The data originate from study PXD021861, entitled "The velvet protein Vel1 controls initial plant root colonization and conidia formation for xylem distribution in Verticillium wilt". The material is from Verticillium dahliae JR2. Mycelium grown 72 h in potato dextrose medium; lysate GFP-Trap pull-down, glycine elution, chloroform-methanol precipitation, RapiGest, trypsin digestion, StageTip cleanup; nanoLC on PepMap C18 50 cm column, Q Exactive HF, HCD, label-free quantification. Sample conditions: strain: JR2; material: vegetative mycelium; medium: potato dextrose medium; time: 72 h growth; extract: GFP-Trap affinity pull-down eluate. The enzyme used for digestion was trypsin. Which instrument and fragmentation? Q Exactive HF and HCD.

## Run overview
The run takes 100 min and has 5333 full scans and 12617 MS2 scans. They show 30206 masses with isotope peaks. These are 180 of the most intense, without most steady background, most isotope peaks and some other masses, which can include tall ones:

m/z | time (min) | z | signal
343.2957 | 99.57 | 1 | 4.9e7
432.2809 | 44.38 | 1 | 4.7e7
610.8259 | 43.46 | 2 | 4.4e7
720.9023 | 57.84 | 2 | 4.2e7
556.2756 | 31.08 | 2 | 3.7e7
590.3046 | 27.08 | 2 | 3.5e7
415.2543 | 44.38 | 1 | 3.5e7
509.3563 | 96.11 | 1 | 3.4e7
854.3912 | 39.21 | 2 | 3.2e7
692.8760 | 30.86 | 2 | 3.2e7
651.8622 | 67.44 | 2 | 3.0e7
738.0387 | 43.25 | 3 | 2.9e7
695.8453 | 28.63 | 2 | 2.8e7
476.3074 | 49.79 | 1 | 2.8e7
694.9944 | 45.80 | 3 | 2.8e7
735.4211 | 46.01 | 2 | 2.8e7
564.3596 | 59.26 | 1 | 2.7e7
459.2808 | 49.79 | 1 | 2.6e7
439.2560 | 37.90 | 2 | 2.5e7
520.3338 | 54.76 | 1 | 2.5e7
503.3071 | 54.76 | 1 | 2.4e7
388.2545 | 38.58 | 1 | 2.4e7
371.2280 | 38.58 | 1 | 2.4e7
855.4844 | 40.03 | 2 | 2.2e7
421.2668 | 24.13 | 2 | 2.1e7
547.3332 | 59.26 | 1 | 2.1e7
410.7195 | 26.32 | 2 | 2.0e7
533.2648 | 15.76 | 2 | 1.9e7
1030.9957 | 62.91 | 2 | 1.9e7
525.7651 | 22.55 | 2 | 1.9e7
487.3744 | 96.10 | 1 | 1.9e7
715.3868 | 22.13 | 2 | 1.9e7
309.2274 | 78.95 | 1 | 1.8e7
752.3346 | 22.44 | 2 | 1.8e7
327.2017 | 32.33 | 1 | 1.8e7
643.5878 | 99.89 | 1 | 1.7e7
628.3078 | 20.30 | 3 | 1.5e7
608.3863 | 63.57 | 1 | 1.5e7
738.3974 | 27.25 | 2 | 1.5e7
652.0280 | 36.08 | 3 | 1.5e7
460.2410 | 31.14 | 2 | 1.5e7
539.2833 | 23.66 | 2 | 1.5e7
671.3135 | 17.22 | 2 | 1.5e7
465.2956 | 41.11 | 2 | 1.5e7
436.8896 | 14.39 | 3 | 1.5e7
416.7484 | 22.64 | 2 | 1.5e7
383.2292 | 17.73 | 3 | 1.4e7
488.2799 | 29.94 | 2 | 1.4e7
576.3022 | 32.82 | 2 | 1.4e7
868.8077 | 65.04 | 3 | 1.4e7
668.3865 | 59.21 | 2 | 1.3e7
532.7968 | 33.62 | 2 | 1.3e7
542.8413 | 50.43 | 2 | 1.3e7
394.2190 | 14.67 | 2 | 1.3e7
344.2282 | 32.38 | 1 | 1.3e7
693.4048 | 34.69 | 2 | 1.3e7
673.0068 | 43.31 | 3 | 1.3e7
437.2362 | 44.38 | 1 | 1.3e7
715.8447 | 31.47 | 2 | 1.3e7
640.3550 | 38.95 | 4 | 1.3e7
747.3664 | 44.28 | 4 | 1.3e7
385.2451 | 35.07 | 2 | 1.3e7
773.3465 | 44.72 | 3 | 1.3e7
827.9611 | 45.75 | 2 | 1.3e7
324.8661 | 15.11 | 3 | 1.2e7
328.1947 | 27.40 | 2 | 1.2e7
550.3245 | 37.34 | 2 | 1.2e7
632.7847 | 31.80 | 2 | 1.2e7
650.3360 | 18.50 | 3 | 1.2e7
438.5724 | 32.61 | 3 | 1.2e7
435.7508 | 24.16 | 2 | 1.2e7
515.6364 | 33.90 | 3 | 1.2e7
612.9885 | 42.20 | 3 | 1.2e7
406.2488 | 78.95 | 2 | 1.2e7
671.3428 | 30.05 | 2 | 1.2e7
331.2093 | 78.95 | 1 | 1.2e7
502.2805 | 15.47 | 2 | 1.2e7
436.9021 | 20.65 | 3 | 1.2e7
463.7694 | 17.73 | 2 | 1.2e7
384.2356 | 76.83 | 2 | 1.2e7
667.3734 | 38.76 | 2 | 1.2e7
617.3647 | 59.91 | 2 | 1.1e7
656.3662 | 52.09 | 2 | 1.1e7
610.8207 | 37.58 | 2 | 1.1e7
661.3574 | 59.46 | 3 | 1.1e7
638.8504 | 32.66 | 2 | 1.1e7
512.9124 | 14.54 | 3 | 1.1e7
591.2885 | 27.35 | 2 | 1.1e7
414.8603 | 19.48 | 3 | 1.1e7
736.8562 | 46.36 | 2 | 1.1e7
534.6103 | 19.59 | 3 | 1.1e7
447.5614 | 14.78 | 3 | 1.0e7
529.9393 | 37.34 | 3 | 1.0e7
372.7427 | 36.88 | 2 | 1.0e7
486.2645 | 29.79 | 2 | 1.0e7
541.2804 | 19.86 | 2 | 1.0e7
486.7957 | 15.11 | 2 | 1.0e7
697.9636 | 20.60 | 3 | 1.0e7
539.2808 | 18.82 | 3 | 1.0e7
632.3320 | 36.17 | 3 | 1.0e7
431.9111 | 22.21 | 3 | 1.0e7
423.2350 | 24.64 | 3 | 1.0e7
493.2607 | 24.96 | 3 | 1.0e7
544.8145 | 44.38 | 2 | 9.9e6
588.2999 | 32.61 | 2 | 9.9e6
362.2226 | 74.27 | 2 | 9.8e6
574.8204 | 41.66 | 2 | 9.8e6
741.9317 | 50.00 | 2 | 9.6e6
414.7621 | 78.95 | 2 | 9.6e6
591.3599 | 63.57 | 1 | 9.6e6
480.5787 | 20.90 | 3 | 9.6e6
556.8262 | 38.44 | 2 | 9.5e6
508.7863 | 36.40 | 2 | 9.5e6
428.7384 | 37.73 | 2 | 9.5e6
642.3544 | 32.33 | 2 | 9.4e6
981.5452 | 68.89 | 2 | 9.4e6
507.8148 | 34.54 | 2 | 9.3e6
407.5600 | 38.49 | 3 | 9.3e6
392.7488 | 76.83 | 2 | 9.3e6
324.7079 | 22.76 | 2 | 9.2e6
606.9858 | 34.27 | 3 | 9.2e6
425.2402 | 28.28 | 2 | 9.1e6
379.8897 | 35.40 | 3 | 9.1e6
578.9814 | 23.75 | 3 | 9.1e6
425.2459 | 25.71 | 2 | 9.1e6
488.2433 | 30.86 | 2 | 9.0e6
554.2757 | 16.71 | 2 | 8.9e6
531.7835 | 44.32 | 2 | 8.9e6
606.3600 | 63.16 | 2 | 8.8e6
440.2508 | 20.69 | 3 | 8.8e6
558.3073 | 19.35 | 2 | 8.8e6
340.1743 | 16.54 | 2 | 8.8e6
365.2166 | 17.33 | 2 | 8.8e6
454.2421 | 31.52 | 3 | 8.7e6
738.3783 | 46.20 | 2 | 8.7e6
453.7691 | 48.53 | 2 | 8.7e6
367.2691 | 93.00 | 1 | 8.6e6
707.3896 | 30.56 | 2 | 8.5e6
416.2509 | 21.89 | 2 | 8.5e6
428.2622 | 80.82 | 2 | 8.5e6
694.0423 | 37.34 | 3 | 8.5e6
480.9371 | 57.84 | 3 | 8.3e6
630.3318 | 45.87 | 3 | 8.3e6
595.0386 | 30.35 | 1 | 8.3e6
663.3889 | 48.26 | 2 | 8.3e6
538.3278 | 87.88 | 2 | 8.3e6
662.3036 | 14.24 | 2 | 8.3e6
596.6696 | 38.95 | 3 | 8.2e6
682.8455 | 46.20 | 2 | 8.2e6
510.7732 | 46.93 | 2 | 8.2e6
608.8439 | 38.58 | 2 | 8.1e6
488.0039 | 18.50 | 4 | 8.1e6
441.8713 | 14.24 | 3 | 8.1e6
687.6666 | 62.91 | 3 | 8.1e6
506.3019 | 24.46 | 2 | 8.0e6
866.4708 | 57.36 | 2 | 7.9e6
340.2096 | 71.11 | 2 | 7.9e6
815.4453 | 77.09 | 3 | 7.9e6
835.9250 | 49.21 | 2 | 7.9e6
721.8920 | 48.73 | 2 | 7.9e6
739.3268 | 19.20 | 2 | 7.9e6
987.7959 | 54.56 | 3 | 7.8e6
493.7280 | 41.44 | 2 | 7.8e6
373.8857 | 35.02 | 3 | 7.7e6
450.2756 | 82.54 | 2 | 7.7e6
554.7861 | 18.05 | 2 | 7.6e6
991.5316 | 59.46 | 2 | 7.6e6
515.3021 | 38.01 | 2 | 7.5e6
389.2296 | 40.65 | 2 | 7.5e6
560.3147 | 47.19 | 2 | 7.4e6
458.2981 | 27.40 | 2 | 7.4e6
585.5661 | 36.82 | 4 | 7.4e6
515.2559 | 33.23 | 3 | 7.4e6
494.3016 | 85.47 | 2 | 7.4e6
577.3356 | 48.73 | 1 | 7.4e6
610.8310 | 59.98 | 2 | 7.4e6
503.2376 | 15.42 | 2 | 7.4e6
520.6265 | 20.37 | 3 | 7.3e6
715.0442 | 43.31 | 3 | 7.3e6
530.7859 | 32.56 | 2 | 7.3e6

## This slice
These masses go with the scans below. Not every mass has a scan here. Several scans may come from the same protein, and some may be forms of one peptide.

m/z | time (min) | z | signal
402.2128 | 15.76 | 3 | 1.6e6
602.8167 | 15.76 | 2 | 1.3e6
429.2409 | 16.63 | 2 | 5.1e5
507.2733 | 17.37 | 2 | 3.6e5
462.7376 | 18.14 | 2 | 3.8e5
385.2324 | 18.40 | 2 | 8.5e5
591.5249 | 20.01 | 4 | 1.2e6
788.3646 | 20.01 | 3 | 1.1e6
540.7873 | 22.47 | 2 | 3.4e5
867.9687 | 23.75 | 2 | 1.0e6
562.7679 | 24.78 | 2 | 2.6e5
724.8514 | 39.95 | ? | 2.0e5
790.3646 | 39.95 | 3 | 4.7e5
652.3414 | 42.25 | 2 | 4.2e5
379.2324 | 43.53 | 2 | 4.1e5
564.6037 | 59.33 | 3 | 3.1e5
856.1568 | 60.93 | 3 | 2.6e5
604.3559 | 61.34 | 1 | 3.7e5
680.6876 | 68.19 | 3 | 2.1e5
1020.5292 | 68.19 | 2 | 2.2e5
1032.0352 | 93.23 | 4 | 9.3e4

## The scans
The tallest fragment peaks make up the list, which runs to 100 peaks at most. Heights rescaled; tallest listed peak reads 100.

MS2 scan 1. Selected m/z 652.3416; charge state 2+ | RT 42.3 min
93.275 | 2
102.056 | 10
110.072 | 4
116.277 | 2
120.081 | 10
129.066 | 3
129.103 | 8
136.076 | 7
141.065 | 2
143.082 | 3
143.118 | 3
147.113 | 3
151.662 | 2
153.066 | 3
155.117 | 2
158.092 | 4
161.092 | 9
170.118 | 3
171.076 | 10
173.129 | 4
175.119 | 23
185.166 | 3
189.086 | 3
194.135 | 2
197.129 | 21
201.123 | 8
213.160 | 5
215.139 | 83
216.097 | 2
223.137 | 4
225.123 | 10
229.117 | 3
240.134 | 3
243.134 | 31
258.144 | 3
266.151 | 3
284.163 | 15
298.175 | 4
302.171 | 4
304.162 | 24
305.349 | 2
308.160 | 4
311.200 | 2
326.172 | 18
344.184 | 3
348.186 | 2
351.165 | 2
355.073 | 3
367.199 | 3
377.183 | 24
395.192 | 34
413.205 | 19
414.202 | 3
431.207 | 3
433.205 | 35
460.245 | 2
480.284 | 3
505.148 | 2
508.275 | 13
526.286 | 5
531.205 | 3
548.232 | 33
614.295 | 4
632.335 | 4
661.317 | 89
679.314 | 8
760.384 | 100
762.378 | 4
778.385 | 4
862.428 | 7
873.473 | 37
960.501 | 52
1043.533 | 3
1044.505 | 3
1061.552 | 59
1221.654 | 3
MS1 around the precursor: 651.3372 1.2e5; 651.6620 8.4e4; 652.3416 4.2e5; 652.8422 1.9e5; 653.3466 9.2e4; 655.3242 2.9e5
Candidate peptides: {"ELTSLVLDEER": "firm"}
From: ENTH domain-containing protein (BJF96_g74, A0AA44WRZ4)
Explained peaks:
y1	175.119
y2	304.162
y3	433.205
y4	548.232
y5	661.317
y6	760.384
y7	873.473
y8	960.501
y9	1061.552
b2	243.134
b3	344.184
y1-NH3	158.092
y4-NH3	531.205
y9-H2O	1043.533
b2-H2O	225.123
b3-H2O	326.172
b4-H2O	413.205
b5-H2O	526.286
a1	102.056
a2	215.139
int. TS-CO	161.092
int. TS-H2O	171.076
int. SL-CO	173.129
int. LV-CO	185.166
int. TS	189.086
int. SL	201.123
int. LV	213.160
int. LD	229.117
int. LTS-H2O	284.163
int. LTS	302.171

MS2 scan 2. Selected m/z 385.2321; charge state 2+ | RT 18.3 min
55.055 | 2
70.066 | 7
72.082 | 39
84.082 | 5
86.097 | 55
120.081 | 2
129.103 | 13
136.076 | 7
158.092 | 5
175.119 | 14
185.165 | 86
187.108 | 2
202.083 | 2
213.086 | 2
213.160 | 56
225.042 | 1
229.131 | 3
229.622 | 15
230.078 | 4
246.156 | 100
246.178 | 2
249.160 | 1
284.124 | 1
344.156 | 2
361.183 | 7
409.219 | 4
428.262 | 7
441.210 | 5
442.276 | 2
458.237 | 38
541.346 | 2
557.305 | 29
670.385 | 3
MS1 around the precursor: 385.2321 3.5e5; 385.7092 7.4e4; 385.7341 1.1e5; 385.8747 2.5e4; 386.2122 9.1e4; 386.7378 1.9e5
Candidate peptides: {"VIVPDAR": "firm"}
From: Obg-like ATPase 1 (BJF96_g7614, A0A2J8BWH0)
Explained peaks:
y1	175.119
y2	246.156
y3	361.183
y4	458.237
y4²⁺	229.622
y5	557.305
y6	670.385
b2	213.160
y1-NH3	158.092
y2-NH3	229.131
y3-NH3	344.156
y4-NH3	441.210
a2	185.165
int. PD	213.086
int. PDA	284.124
imm(P)	70.066
imm(V)	72.082
imm(L/I)	86.097

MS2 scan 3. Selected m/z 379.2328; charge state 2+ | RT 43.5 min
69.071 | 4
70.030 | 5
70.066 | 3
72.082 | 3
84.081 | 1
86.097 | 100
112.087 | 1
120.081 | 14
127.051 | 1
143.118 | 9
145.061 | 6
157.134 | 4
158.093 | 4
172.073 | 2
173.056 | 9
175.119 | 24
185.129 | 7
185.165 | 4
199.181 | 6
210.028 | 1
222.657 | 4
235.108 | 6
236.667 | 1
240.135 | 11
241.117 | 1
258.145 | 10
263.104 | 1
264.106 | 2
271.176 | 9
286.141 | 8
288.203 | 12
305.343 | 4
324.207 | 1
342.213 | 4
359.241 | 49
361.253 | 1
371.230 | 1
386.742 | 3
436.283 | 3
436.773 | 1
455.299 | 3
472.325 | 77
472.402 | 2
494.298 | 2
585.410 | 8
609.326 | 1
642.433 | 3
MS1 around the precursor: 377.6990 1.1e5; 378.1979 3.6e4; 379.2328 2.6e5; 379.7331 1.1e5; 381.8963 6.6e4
Candidate peptides: {"DVALAIR": "firm"}
From: Alpha-1,3/1,6-mannosyltransferase ALG2 (VDGE_07149, A0A444S1X9)
Explained peaks:
y1	175.119
y2	288.203
y3	359.241
y4	472.325
y4²⁺	236.667
y6	642.433
b3	286.141
y1-NH3	158.093
y2-NH3	271.176
y3-NH3	342.213
y4-NH3	455.299
a3	258.145
int. AL-CO	157.134
int. AL	185.129
imm(V)	72.082
imm(L/I)	86.097
imm(R-NH3)	112.087

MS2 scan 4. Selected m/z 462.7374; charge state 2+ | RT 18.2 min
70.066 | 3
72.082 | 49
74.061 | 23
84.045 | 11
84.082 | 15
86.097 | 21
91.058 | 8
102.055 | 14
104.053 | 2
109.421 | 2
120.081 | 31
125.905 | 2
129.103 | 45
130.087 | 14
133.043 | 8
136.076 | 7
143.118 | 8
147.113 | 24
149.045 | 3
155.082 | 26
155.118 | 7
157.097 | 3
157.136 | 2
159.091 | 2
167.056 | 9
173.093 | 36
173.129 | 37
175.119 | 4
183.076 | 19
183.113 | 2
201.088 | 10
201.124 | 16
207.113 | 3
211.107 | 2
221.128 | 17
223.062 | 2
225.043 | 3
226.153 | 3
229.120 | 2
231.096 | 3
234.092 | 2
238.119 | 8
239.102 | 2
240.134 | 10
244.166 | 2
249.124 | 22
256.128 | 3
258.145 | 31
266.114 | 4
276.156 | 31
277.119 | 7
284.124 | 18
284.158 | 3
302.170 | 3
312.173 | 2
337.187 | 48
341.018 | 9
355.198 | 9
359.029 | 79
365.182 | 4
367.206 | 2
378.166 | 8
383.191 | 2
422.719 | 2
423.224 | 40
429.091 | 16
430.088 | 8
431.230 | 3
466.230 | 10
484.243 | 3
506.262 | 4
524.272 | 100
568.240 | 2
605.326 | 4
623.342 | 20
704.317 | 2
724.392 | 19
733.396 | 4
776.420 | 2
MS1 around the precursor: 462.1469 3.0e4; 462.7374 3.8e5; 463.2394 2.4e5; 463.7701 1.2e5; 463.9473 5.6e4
Candidate peptides: {"EATVTFEK": "firm"}
From: RRM domain-containing protein (BJF96_g6630, A0A2J8E3J2)
Explained peaks:
y1	147.113
y2	276.156
y3	423.224
y4	524.272
y5	623.342
y5²⁺	312.173
y6	724.392
b2	201.088
y1-H2O	129.103
y1-NH3	130.087
y2-H2O	258.145
y4-H2O	506.262
y5-H2O	605.326
b2-H2O	183.076
b3-H2O	284.124
b4-H2O	383.191
b5-H2O	484.243
a1	102.055
a2	173.093
int. TV-CO	173.129
int. TV-H2O	183.113
int. TV	201.124
int. TF-CO	221.128
int. TF	249.124
int. FE	277.119
int. TVT	302.170
int. TFE	378.166
imm(V)	72.082
imm(T)	74.061
imm(E-H2O)	84.045
imm(K-NH3)	84.082
imm(F)	120.081

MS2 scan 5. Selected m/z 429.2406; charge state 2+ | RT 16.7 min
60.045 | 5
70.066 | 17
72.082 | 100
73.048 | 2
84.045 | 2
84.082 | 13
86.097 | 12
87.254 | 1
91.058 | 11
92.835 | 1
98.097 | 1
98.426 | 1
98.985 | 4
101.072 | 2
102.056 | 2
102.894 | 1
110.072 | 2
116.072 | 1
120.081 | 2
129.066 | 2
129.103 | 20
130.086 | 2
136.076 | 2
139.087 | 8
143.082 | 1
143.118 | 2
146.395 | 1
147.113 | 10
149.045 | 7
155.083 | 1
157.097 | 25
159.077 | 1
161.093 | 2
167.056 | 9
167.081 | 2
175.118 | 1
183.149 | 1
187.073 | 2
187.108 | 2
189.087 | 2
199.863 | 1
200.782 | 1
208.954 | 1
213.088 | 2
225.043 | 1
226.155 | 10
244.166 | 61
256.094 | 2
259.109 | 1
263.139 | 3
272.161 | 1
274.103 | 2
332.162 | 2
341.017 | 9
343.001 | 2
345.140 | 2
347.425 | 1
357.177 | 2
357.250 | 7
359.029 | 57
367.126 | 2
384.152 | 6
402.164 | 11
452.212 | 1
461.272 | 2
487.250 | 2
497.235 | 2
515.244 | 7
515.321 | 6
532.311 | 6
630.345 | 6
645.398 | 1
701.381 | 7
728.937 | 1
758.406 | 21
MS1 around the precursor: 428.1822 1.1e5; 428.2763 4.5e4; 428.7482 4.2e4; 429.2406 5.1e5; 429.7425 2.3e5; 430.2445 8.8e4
Candidate peptides: {"VGADSALPK": "firm"}
From: Obg-like ATPase 1 (BJF96_g7614, A0A2J8BWH0)
Explained peaks:
y1	147.113
y2	244.166
y3	357.250
y5	515.321
y6	630.345
y7	701.381
y8	758.406
b2	157.097
y1-NH3	130.086
y2-H2O	226.155
b2-H2O	139.087
a2	129.103
int. GA-CO	101.072
int. GA	129.066
int. SA	159.077
int. AD	187.073
int. ADS-H2O	256.094
int. SAL	272.161
int. ADS	274.103
int. ADSA	345.140
imm(S)	60.045
imm(P)	70.066
imm(V)	72.082
imm(K-NH3)	84.082
imm(L/I)	86.097

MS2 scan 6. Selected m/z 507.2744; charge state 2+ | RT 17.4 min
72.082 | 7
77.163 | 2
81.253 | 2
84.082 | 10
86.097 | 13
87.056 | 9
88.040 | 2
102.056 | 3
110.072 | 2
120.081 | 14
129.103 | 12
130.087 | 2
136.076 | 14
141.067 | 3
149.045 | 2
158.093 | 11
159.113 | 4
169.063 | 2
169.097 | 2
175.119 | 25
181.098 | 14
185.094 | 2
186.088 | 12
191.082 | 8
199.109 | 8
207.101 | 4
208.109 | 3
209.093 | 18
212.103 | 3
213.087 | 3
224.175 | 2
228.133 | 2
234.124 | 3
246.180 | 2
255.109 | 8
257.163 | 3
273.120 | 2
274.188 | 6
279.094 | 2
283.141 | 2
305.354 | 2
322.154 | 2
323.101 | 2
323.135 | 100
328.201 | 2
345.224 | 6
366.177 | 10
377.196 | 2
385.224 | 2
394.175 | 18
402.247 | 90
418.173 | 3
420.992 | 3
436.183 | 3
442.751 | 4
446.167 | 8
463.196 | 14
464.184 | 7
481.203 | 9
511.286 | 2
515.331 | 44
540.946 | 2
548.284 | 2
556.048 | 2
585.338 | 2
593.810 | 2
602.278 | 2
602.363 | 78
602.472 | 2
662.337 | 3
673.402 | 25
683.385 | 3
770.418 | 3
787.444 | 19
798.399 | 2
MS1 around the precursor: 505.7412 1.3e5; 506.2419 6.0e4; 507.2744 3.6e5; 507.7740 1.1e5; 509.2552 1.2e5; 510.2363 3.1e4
Candidate peptides: {"EPNASIGAVR": "firm"}
From: Acetyltransferase component of pyruvate dehydrogenase complex (BJF96_g5500, A0A366Q4P0)
Explained peaks:
y1	175.119
y2	274.188
y3	345.224
y4	402.247
y5	515.331
y6	602.363
y7	673.402
y8	787.444
y9²⁺	442.751
y1-NH3	158.093
y2-NH3	257.163
y3-NH3	328.201
y4-NH3	385.224
y6-NH3	585.338
y8-NH3	770.418
b2-H2O	209.093
b3-H2O	323.135
b4-H2O	394.175
b5-H2O	481.203
a1	102.056
a2	199.109
int. NA	186.088
int. PN	212.103
int. GAV	228.133
int. NAS-H2O	255.109
int. NAS	273.120
int. PNA	283.141
imm(V)	72.082
imm(L/I)	86.097
imm(N)	87.056

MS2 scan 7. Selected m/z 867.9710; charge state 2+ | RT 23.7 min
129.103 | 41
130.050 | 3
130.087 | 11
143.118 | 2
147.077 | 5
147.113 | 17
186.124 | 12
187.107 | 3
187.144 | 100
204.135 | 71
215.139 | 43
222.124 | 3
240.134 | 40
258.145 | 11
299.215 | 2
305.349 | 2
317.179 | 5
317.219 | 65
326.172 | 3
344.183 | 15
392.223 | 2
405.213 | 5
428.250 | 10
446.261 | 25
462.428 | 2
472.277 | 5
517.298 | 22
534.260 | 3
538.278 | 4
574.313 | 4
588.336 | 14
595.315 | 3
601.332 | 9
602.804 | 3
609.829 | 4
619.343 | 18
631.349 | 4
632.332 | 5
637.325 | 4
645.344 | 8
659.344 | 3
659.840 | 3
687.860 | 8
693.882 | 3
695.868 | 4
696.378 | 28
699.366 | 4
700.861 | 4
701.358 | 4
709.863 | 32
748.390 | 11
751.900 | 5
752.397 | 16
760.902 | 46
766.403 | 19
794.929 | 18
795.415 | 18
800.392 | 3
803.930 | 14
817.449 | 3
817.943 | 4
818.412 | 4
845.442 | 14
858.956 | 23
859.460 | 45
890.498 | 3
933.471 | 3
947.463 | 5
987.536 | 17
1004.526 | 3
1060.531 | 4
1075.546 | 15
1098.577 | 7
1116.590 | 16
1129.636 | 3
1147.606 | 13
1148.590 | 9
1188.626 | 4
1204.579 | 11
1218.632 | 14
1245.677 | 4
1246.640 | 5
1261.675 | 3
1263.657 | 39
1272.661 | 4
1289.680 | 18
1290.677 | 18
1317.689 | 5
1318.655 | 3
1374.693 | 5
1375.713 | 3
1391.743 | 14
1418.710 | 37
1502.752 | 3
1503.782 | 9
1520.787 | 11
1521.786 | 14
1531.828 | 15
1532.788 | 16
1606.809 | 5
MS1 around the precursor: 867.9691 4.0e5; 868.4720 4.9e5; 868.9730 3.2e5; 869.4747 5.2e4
Candidate peptides: not identified

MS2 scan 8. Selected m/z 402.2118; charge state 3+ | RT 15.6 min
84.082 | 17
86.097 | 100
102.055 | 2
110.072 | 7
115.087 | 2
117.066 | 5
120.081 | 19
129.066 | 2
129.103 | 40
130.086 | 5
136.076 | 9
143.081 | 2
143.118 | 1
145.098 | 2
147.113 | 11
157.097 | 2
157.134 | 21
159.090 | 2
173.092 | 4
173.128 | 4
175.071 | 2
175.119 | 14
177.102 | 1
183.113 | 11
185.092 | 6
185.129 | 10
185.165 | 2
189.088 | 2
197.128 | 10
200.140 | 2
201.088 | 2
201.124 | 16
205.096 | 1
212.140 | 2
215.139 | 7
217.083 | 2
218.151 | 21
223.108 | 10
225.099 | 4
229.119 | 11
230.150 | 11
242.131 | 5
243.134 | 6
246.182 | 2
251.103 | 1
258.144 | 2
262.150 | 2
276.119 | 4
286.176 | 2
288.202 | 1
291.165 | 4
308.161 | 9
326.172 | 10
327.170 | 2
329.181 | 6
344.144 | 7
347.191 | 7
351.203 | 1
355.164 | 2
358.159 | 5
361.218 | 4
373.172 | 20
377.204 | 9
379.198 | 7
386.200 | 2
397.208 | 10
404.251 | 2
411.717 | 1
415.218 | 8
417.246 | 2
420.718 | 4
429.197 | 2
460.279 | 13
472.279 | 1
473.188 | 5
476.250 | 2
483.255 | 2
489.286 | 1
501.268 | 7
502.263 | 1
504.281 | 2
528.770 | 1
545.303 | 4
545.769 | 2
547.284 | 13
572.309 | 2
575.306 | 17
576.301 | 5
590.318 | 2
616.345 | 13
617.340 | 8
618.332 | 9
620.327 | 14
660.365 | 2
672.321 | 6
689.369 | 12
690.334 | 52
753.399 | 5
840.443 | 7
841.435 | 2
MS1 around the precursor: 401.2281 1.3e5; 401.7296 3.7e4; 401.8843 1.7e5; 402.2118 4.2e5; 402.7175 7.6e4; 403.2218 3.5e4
Candidate peptides: {"ISYSHAQLER picked at isotope +1": "good"}
From: Phosphatidylinositol-specific phospholipase C X domain-containing protein (VDGE_03270, A0A444RY24)
Explained peaks:
y1	175.119
y3	417.246
y4	545.303
y5	616.345
y6	753.399
y6²⁺	377.204
y7	840.443
y7²⁺	420.718
y9²⁺	545.769
b2	201.124
y7-H2O²⁺	411.717
b2-H2O	183.113
a2	173.128
imm(L/I)	86.097
imm(E)	102.055
imm(H)	110.072
imm(Y)	136.076

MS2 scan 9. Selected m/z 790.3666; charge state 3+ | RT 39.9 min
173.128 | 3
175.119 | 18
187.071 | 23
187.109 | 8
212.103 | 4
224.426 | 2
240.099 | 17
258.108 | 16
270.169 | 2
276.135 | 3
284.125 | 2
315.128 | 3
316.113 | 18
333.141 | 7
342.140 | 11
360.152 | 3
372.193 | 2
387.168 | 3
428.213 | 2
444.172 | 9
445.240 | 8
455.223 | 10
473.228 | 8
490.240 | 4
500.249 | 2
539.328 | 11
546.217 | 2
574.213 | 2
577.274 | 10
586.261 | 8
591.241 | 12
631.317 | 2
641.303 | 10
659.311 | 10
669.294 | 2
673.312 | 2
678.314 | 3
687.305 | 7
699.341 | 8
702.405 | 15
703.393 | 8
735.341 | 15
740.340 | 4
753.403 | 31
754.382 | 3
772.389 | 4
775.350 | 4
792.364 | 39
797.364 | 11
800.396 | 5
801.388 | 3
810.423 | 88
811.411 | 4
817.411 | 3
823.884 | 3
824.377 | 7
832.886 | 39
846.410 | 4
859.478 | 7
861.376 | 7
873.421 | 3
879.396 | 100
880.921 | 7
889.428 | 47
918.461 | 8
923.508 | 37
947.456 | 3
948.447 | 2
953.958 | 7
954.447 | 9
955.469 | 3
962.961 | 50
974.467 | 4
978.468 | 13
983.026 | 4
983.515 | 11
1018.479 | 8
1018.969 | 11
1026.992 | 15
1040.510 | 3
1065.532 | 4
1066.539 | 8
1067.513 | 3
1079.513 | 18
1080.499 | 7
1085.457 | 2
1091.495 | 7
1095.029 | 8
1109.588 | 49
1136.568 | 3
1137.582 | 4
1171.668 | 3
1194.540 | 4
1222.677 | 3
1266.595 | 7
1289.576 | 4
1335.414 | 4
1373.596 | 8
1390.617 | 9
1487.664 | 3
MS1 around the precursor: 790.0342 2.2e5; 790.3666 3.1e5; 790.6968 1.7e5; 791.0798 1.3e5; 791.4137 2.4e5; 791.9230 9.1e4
Candidate peptides: unknown

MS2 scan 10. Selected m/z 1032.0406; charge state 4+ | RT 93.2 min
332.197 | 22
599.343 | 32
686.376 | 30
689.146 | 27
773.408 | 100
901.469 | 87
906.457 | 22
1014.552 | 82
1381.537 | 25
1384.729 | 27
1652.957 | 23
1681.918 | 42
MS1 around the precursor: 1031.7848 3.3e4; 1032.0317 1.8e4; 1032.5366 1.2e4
Candidate peptides: {"FLAPEIFFNPEIYSSDFLTPLPTVVDGVIQSSPIDVR picked at isotope +2": "tentative", "FLAPEIFFN(+0.98)PEIYSSDFLTPLPTVVDGVIQSSPIDVR picked at isotope +1": "speculative"}
A deamidated peptide is hard to tell from a heavier isotope of the unmodified one.
From: Actin-related protein 3 (BJF96_g4111, A0AA44WKV7), if the peptide is right
Explained peaks (top candidate):
y5	599.343
y6	686.376
y7	773.408
y8	901.469
y9	1014.552
y13	1384.729
y16	1681.918
b3	332.197

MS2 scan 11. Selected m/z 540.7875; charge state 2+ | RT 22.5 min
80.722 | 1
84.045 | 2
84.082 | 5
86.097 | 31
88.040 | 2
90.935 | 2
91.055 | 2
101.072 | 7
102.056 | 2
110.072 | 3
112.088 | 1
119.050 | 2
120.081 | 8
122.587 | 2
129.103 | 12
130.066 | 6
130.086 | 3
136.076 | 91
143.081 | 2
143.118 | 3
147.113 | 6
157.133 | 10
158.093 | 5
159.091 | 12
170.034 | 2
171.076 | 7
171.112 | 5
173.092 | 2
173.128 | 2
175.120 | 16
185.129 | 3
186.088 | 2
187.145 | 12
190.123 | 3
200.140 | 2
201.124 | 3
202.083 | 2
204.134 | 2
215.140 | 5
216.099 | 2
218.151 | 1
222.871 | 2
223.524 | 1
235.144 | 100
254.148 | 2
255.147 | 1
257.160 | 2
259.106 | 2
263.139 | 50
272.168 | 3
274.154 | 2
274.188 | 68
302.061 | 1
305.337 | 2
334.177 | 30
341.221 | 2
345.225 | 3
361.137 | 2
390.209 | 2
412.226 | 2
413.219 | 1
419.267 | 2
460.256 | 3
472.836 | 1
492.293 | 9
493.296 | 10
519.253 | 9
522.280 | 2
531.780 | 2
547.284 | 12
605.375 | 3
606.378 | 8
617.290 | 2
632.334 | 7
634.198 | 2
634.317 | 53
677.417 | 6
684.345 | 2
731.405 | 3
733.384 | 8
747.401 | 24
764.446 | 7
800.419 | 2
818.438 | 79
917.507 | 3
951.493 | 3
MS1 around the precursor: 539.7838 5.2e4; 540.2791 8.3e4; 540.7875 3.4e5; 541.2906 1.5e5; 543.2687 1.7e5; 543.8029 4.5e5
Candidate peptides: {"YVAISSADVR": "firm"}
From: NAD(P)-binding domain-containing protein (VDGE_09291, A0A444S1I9)
Explained peaks:
y1	175.120
y2	274.188
y4	460.256
y5	547.284
y6	634.317
y7	747.401
y8	818.438
y9	917.507
b2	263.139
b3	334.177
y1-NH3	158.093
y2-NH3	257.160
y6-NH3	617.290
a2	235.144
precursor-H2O²⁺	531.780
int. VA-CO	143.118
int. AI-CO	157.133
int. VA	171.112
int. IS-CO	173.128
int. AI	185.129
int. IS	201.124
int. SSAD	361.137
imm(L/I)	86.097
imm(D)	88.040
imm(R-NH3)	112.088
imm(Y)	136.076

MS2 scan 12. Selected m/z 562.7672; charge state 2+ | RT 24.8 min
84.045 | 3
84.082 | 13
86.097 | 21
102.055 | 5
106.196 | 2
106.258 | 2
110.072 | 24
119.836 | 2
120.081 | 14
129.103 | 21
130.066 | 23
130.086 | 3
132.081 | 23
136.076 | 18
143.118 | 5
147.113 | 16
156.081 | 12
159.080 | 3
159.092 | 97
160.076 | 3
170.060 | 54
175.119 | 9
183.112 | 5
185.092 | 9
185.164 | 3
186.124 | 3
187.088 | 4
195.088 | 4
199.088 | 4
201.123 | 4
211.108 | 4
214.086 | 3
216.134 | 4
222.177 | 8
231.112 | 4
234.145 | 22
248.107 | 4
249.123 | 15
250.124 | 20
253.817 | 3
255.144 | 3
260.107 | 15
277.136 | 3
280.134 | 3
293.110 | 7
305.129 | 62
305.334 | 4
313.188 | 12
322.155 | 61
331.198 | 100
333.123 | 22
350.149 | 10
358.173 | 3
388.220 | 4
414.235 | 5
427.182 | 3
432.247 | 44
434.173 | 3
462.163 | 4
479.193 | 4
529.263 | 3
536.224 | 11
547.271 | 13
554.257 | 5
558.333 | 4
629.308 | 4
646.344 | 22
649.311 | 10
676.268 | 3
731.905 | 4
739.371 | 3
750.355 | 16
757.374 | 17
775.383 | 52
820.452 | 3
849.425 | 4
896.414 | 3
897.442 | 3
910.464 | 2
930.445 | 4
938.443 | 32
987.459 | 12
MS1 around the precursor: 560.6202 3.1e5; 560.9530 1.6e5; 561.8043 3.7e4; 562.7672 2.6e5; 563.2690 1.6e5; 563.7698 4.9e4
Candidate peptides: {"WYEVDTPSK": "firm"}
From: Phosphatidylinositol-specific phospholipase C X domain-containing protein (VDGE_03270, A0A444RY24)
Explained peaks:
y1	147.113
y2	234.145
y3	331.198
y4	432.247
y5	547.271
y6	646.344
y7	775.383
y8	938.443
b2	350.149
b3	479.193
y1-H2O	129.103
y1-NH3	130.086
y2-H2O	216.134
y3-H2O	313.188
y4-H2O	414.235
y5-H2O	529.263
y6-NH3	629.308
y7-H2O	757.374
a2	322.155
precursor-NH3²⁺	554.257
int. PS	185.092
imm(E-H2O)	84.045
imm(K-NH3)	84.082
imm(E)	102.055
imm(Y)	136.076
imm(W)	159.092

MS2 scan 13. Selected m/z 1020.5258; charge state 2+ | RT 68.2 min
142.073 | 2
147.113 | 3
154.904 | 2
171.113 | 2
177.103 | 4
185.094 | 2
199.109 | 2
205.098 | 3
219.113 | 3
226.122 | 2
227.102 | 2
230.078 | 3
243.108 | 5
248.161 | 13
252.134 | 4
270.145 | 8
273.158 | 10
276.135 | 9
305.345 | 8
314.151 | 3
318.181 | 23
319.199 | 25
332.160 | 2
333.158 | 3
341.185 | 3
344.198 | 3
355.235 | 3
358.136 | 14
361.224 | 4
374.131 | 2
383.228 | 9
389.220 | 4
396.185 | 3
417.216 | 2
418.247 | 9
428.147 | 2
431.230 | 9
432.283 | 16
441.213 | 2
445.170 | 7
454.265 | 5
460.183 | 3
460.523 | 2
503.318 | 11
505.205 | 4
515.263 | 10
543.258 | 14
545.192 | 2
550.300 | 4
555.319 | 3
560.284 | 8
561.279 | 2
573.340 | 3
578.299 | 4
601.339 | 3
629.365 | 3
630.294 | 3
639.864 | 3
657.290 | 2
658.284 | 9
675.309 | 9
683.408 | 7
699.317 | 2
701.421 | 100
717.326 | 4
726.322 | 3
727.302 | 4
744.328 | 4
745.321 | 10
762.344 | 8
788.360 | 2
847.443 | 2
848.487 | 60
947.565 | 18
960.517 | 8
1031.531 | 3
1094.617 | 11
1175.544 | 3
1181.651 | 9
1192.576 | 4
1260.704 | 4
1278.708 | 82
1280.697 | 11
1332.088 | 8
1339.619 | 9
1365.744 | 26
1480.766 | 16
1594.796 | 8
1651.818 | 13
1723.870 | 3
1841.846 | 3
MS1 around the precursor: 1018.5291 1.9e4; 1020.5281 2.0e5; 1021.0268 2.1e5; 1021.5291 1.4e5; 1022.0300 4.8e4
Candidate peptides: {"LGFAGNDSPSFVFPTAIATK": "firm"}
From: Actin-related protein 3 (BJF96_g4111, A0AA44WKV7)
Explained peaks:
y1	147.113
y2	248.161
y3	319.199
y4	432.283
y5	503.318
y7	701.421
y8	848.487
y9	947.565
y10	1094.617
y11	1181.651
y12	1278.708
y12²⁺	639.864
y13	1365.744
y14	1480.766
y15	1594.796
y16	1651.818
b2	171.113
b3	318.181
b4	389.220
b6	560.284
b7	675.309
b8	762.344
b12	1192.576
b13	1339.619
y7-H2O	683.408
y12-H2O	1260.704
b6-NH3	543.258
b7-H2O	657.290
b7-NH3	658.284
b8-H2O	744.328
b8-NH3	745.321
b12-NH3	1175.544
a4	361.224
int. GF-CO	177.103
int. SP	185.094
int. PT	199.109
int. GF	205.098
int. FA	219.113
int. ND	230.078
int. AGN	243.108
int. PTA-H2O	252.134
int. PTA	270.145
int. GFA	276.135
int. PSF-H2O	314.151
int. PSF	332.160
int. GFAG	333.158
int. VFP	344.198
int. AGND	358.136
int. GNDS	374.131
int. PTAI	383.228
int. FPTA	417.216
int. PSFV	431.230
int. PTAIA	454.265
int. PTAIAT	555.319
int. PSFVF	578.299

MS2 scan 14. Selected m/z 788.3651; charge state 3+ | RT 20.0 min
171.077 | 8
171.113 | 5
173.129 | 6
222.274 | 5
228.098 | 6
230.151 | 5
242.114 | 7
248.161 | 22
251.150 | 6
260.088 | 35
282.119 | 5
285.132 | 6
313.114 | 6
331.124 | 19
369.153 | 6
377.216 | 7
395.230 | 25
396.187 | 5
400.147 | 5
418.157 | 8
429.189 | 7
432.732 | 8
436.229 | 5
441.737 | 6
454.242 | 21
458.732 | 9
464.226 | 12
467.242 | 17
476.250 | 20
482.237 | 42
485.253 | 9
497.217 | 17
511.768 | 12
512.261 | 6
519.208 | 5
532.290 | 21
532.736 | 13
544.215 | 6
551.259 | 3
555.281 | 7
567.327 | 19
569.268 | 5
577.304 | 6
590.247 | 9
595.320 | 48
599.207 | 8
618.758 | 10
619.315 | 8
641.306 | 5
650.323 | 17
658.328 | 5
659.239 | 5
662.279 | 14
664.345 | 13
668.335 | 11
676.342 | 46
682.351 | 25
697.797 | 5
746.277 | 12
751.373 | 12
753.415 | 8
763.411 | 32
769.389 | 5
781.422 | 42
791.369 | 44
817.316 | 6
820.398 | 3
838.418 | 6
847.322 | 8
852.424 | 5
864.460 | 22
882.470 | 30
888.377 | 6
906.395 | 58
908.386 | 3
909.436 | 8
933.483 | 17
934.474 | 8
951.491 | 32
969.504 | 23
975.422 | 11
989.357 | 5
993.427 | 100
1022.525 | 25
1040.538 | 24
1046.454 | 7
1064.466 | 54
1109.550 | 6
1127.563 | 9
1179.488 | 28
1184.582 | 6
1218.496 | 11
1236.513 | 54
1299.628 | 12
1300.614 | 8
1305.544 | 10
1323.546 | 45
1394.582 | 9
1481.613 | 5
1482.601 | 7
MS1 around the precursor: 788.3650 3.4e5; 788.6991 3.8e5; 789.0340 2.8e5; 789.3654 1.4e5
Candidate peptides: {"LGSSHISVTSASGDASDDGSHFTK": "firm"}
From: RRM domain-containing protein (BJF96_g6630, A0A2J8E3J2)
Explained peaks:
y2	248.161
y3	395.230
y4	532.290
y5	619.315
y6	676.342
y7	791.369
y7²⁺	396.187
y8	906.395
y9	993.427
y9²⁺	497.217
y10	1064.466
y10²⁺	532.736
y11	1179.488
y11²⁺	590.247
y12	1236.513
y12²⁺	618.758
y13	1323.546
y13²⁺	662.279
y14	1394.582
y14²⁺	697.797
y15	1481.613
b2	171.113
b5	482.237
b6	595.320
b7	682.351
b8	781.422
b9	882.470
b9²⁺	441.737
b10	969.504
b10²⁺	485.253
b11	1040.538
b12	1127.563
b13	1184.582
b14	1299.628
y3-H2O	377.216
y6-H2O	658.328
y8-H2O	888.377
y9-H2O	975.422
y10-H2O	1046.454
y12-H2O	1218.496
y13-H2O	1305.544
b5-H2O	464.226
b6-H2O	577.304
b7-H2O	664.345
b8-H2O	763.411
b9-H2O	864.460
b9-H2O²⁺	432.732
b10-H2O	951.491
b10-H2O²⁺	476.250
b11-H2O	1022.525
b11-H2O²⁺	511.768
b12-H2O	1109.550
b12-H2O²⁺	555.281
b14-H2O²⁺	641.306
a3	230.151
a5	454.242
a6	567.327
int. HI	251.150
int. SGD	260.088
int. GSH	282.119
int. ASGD	331.124
int. GSSH	369.153
int. GSHF	429.189

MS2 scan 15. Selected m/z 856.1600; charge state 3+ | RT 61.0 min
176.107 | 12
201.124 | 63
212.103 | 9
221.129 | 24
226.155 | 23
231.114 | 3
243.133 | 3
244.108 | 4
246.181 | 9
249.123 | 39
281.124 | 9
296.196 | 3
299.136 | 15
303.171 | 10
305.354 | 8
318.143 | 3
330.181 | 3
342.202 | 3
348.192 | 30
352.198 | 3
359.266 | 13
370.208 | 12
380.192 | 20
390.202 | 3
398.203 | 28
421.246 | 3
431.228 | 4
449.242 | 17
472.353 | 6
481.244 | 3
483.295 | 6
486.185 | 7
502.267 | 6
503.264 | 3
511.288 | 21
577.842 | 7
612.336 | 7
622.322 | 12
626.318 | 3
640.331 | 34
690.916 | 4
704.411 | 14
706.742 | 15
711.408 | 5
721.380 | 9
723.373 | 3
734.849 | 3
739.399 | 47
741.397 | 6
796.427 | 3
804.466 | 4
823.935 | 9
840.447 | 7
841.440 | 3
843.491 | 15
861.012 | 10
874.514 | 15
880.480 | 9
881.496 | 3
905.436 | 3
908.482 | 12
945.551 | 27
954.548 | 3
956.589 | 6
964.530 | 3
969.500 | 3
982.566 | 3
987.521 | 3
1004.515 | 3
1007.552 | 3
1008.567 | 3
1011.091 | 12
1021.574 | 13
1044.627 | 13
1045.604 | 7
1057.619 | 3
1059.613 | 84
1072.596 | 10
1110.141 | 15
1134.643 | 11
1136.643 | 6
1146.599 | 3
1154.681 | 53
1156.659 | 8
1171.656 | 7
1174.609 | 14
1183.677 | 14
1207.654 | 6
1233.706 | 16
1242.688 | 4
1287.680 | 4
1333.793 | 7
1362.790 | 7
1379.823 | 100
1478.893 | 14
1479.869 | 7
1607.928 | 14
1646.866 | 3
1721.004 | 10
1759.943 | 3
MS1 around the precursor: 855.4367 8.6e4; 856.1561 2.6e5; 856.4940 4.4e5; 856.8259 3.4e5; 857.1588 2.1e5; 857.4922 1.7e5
Candidate peptides: {"SIFTPGGSVIEVPKPTIGANEILVK": "firm"}
From: Enoyl reductase (ER) domain-containing protein (BJF96_g7639, A0A2J8E3R8)
Explained peaks:
y2	246.181
y3	359.266
y4	472.353
y8	843.491
y9	956.589
y10	1057.619
y11	1154.681
y11²⁺	577.842
y13	1379.823
y14	1478.893
y15	1607.928
y15²⁺	804.466
y16	1721.004
y16²⁺	861.012
y19²⁺	982.566
y20²⁺	1011.091
y21²⁺	1059.613
y22²⁺	1110.141
y23²⁺	1183.677
b2	201.124
b3	348.192
b4	449.242
y13-NH3	1362.790
y18-NH3²⁺	945.551
b3-H2O	330.181
b4-H2O	431.228
a4	421.246
int. PGG	212.103
int. FT-CO	221.129
int. PK	226.155
int. FT-H2O	231.114
int. IE	243.133
int. FT	249.123
int. PGGS	299.136
int. VIE	342.202
int. PGGSV	398.203
int. PGGSVI	511.288

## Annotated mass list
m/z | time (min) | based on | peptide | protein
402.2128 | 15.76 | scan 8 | ISYSHAQLER picked at isotope +1 | Phosphatidylinositol-specific phospholipase C X domain-containing protein (A0A444RY24)
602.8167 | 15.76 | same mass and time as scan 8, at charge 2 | ISYSHAQLER picked at isotope +1 | Phosphatidylinositol-specific phospholipase C X domain-containing protein (A0A444RY24)
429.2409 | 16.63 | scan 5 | VGADSALPK | Obg-like ATPase 1 (A0A2J8BWH0)
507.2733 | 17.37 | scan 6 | EPNASIGAVR | Acetyltransferase component of pyruvate dehydrogenase complex (A0A366Q4P0)
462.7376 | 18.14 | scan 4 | EATVTFEK | RRM domain-containing protein (A0A2J8E3J2)
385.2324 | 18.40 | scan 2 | VIVPDAR | Obg-like ATPase 1 (A0A2J8BWH0)
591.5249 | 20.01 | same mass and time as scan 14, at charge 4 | LGSSHISVTSASGDASDDGSHFTK | RRM domain-containing protein (A0A2J8E3J2)
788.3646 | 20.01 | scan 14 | LGSSHISVTSASGDASDDGSHFTK | RRM domain-containing protein (A0A2J8E3J2)
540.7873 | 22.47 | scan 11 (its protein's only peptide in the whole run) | YVAISSADVR | NAD(P)-binding domain-containing protein (A0A444S1I9) (rests on one peptide)
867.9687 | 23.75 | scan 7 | no label | -
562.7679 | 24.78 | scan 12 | WYEVDTPSK | Phosphatidylinositol-specific phospholipase C X domain-containing protein (A0A444RY24)
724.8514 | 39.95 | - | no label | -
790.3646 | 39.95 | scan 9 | no label | -
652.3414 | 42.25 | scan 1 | ELTSLVLDEER | ENTH domain-containing protein (A0AA44WRZ4)
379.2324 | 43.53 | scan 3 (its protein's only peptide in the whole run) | DVALAIR | Alpha-1,3/1,6-mannosyltransferase ALG2 (A0A444S1X9) (rests on one peptide)
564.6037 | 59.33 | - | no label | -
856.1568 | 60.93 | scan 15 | SIFTPGGSVIEVPKPTIGANEILVK | Enoyl reductase (ER) domain-containing protein (A0A2J8E3R8)
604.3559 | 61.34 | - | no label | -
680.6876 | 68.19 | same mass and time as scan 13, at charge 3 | LGFAGNDSPSFVFPTAIATK | Actin-related protein 3 (A0AA44WKV7)
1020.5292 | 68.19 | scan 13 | LGFAGNDSPSFVFPTAIATK | Actin-related protein 3 (A0AA44WKV7)
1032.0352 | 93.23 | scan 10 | FLAPEIFFNPEIYSSDFLTPLPTVVDGVIQSSPIDVR picked at isotope +2 (uncertain) | Actin-related protein 3 (A0AA44WKV7), if the peptide is right

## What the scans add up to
- Scans 2 and 5: 2 peptides of Obg-like ATPase 1 (BJF96_g7614, A0A2J8BWH0). These scans cover residues 63-69 and 288-296 of its 394 residues.
- Scans 4 and 14: 2 peptides of RRM domain-containing protein (BJF96_g6630, A0A2J8E3J2). These scans cover residues 43-50 and 65-88 of its 276 residues.
- Scans 8 and 12: 2 peptides of Phosphatidylinositol-specific phospholipase C X domain-containing protein (VDGE_03270, A0A444RY24). These scans cover residues 100-108 and 357-366 of its 472 residues.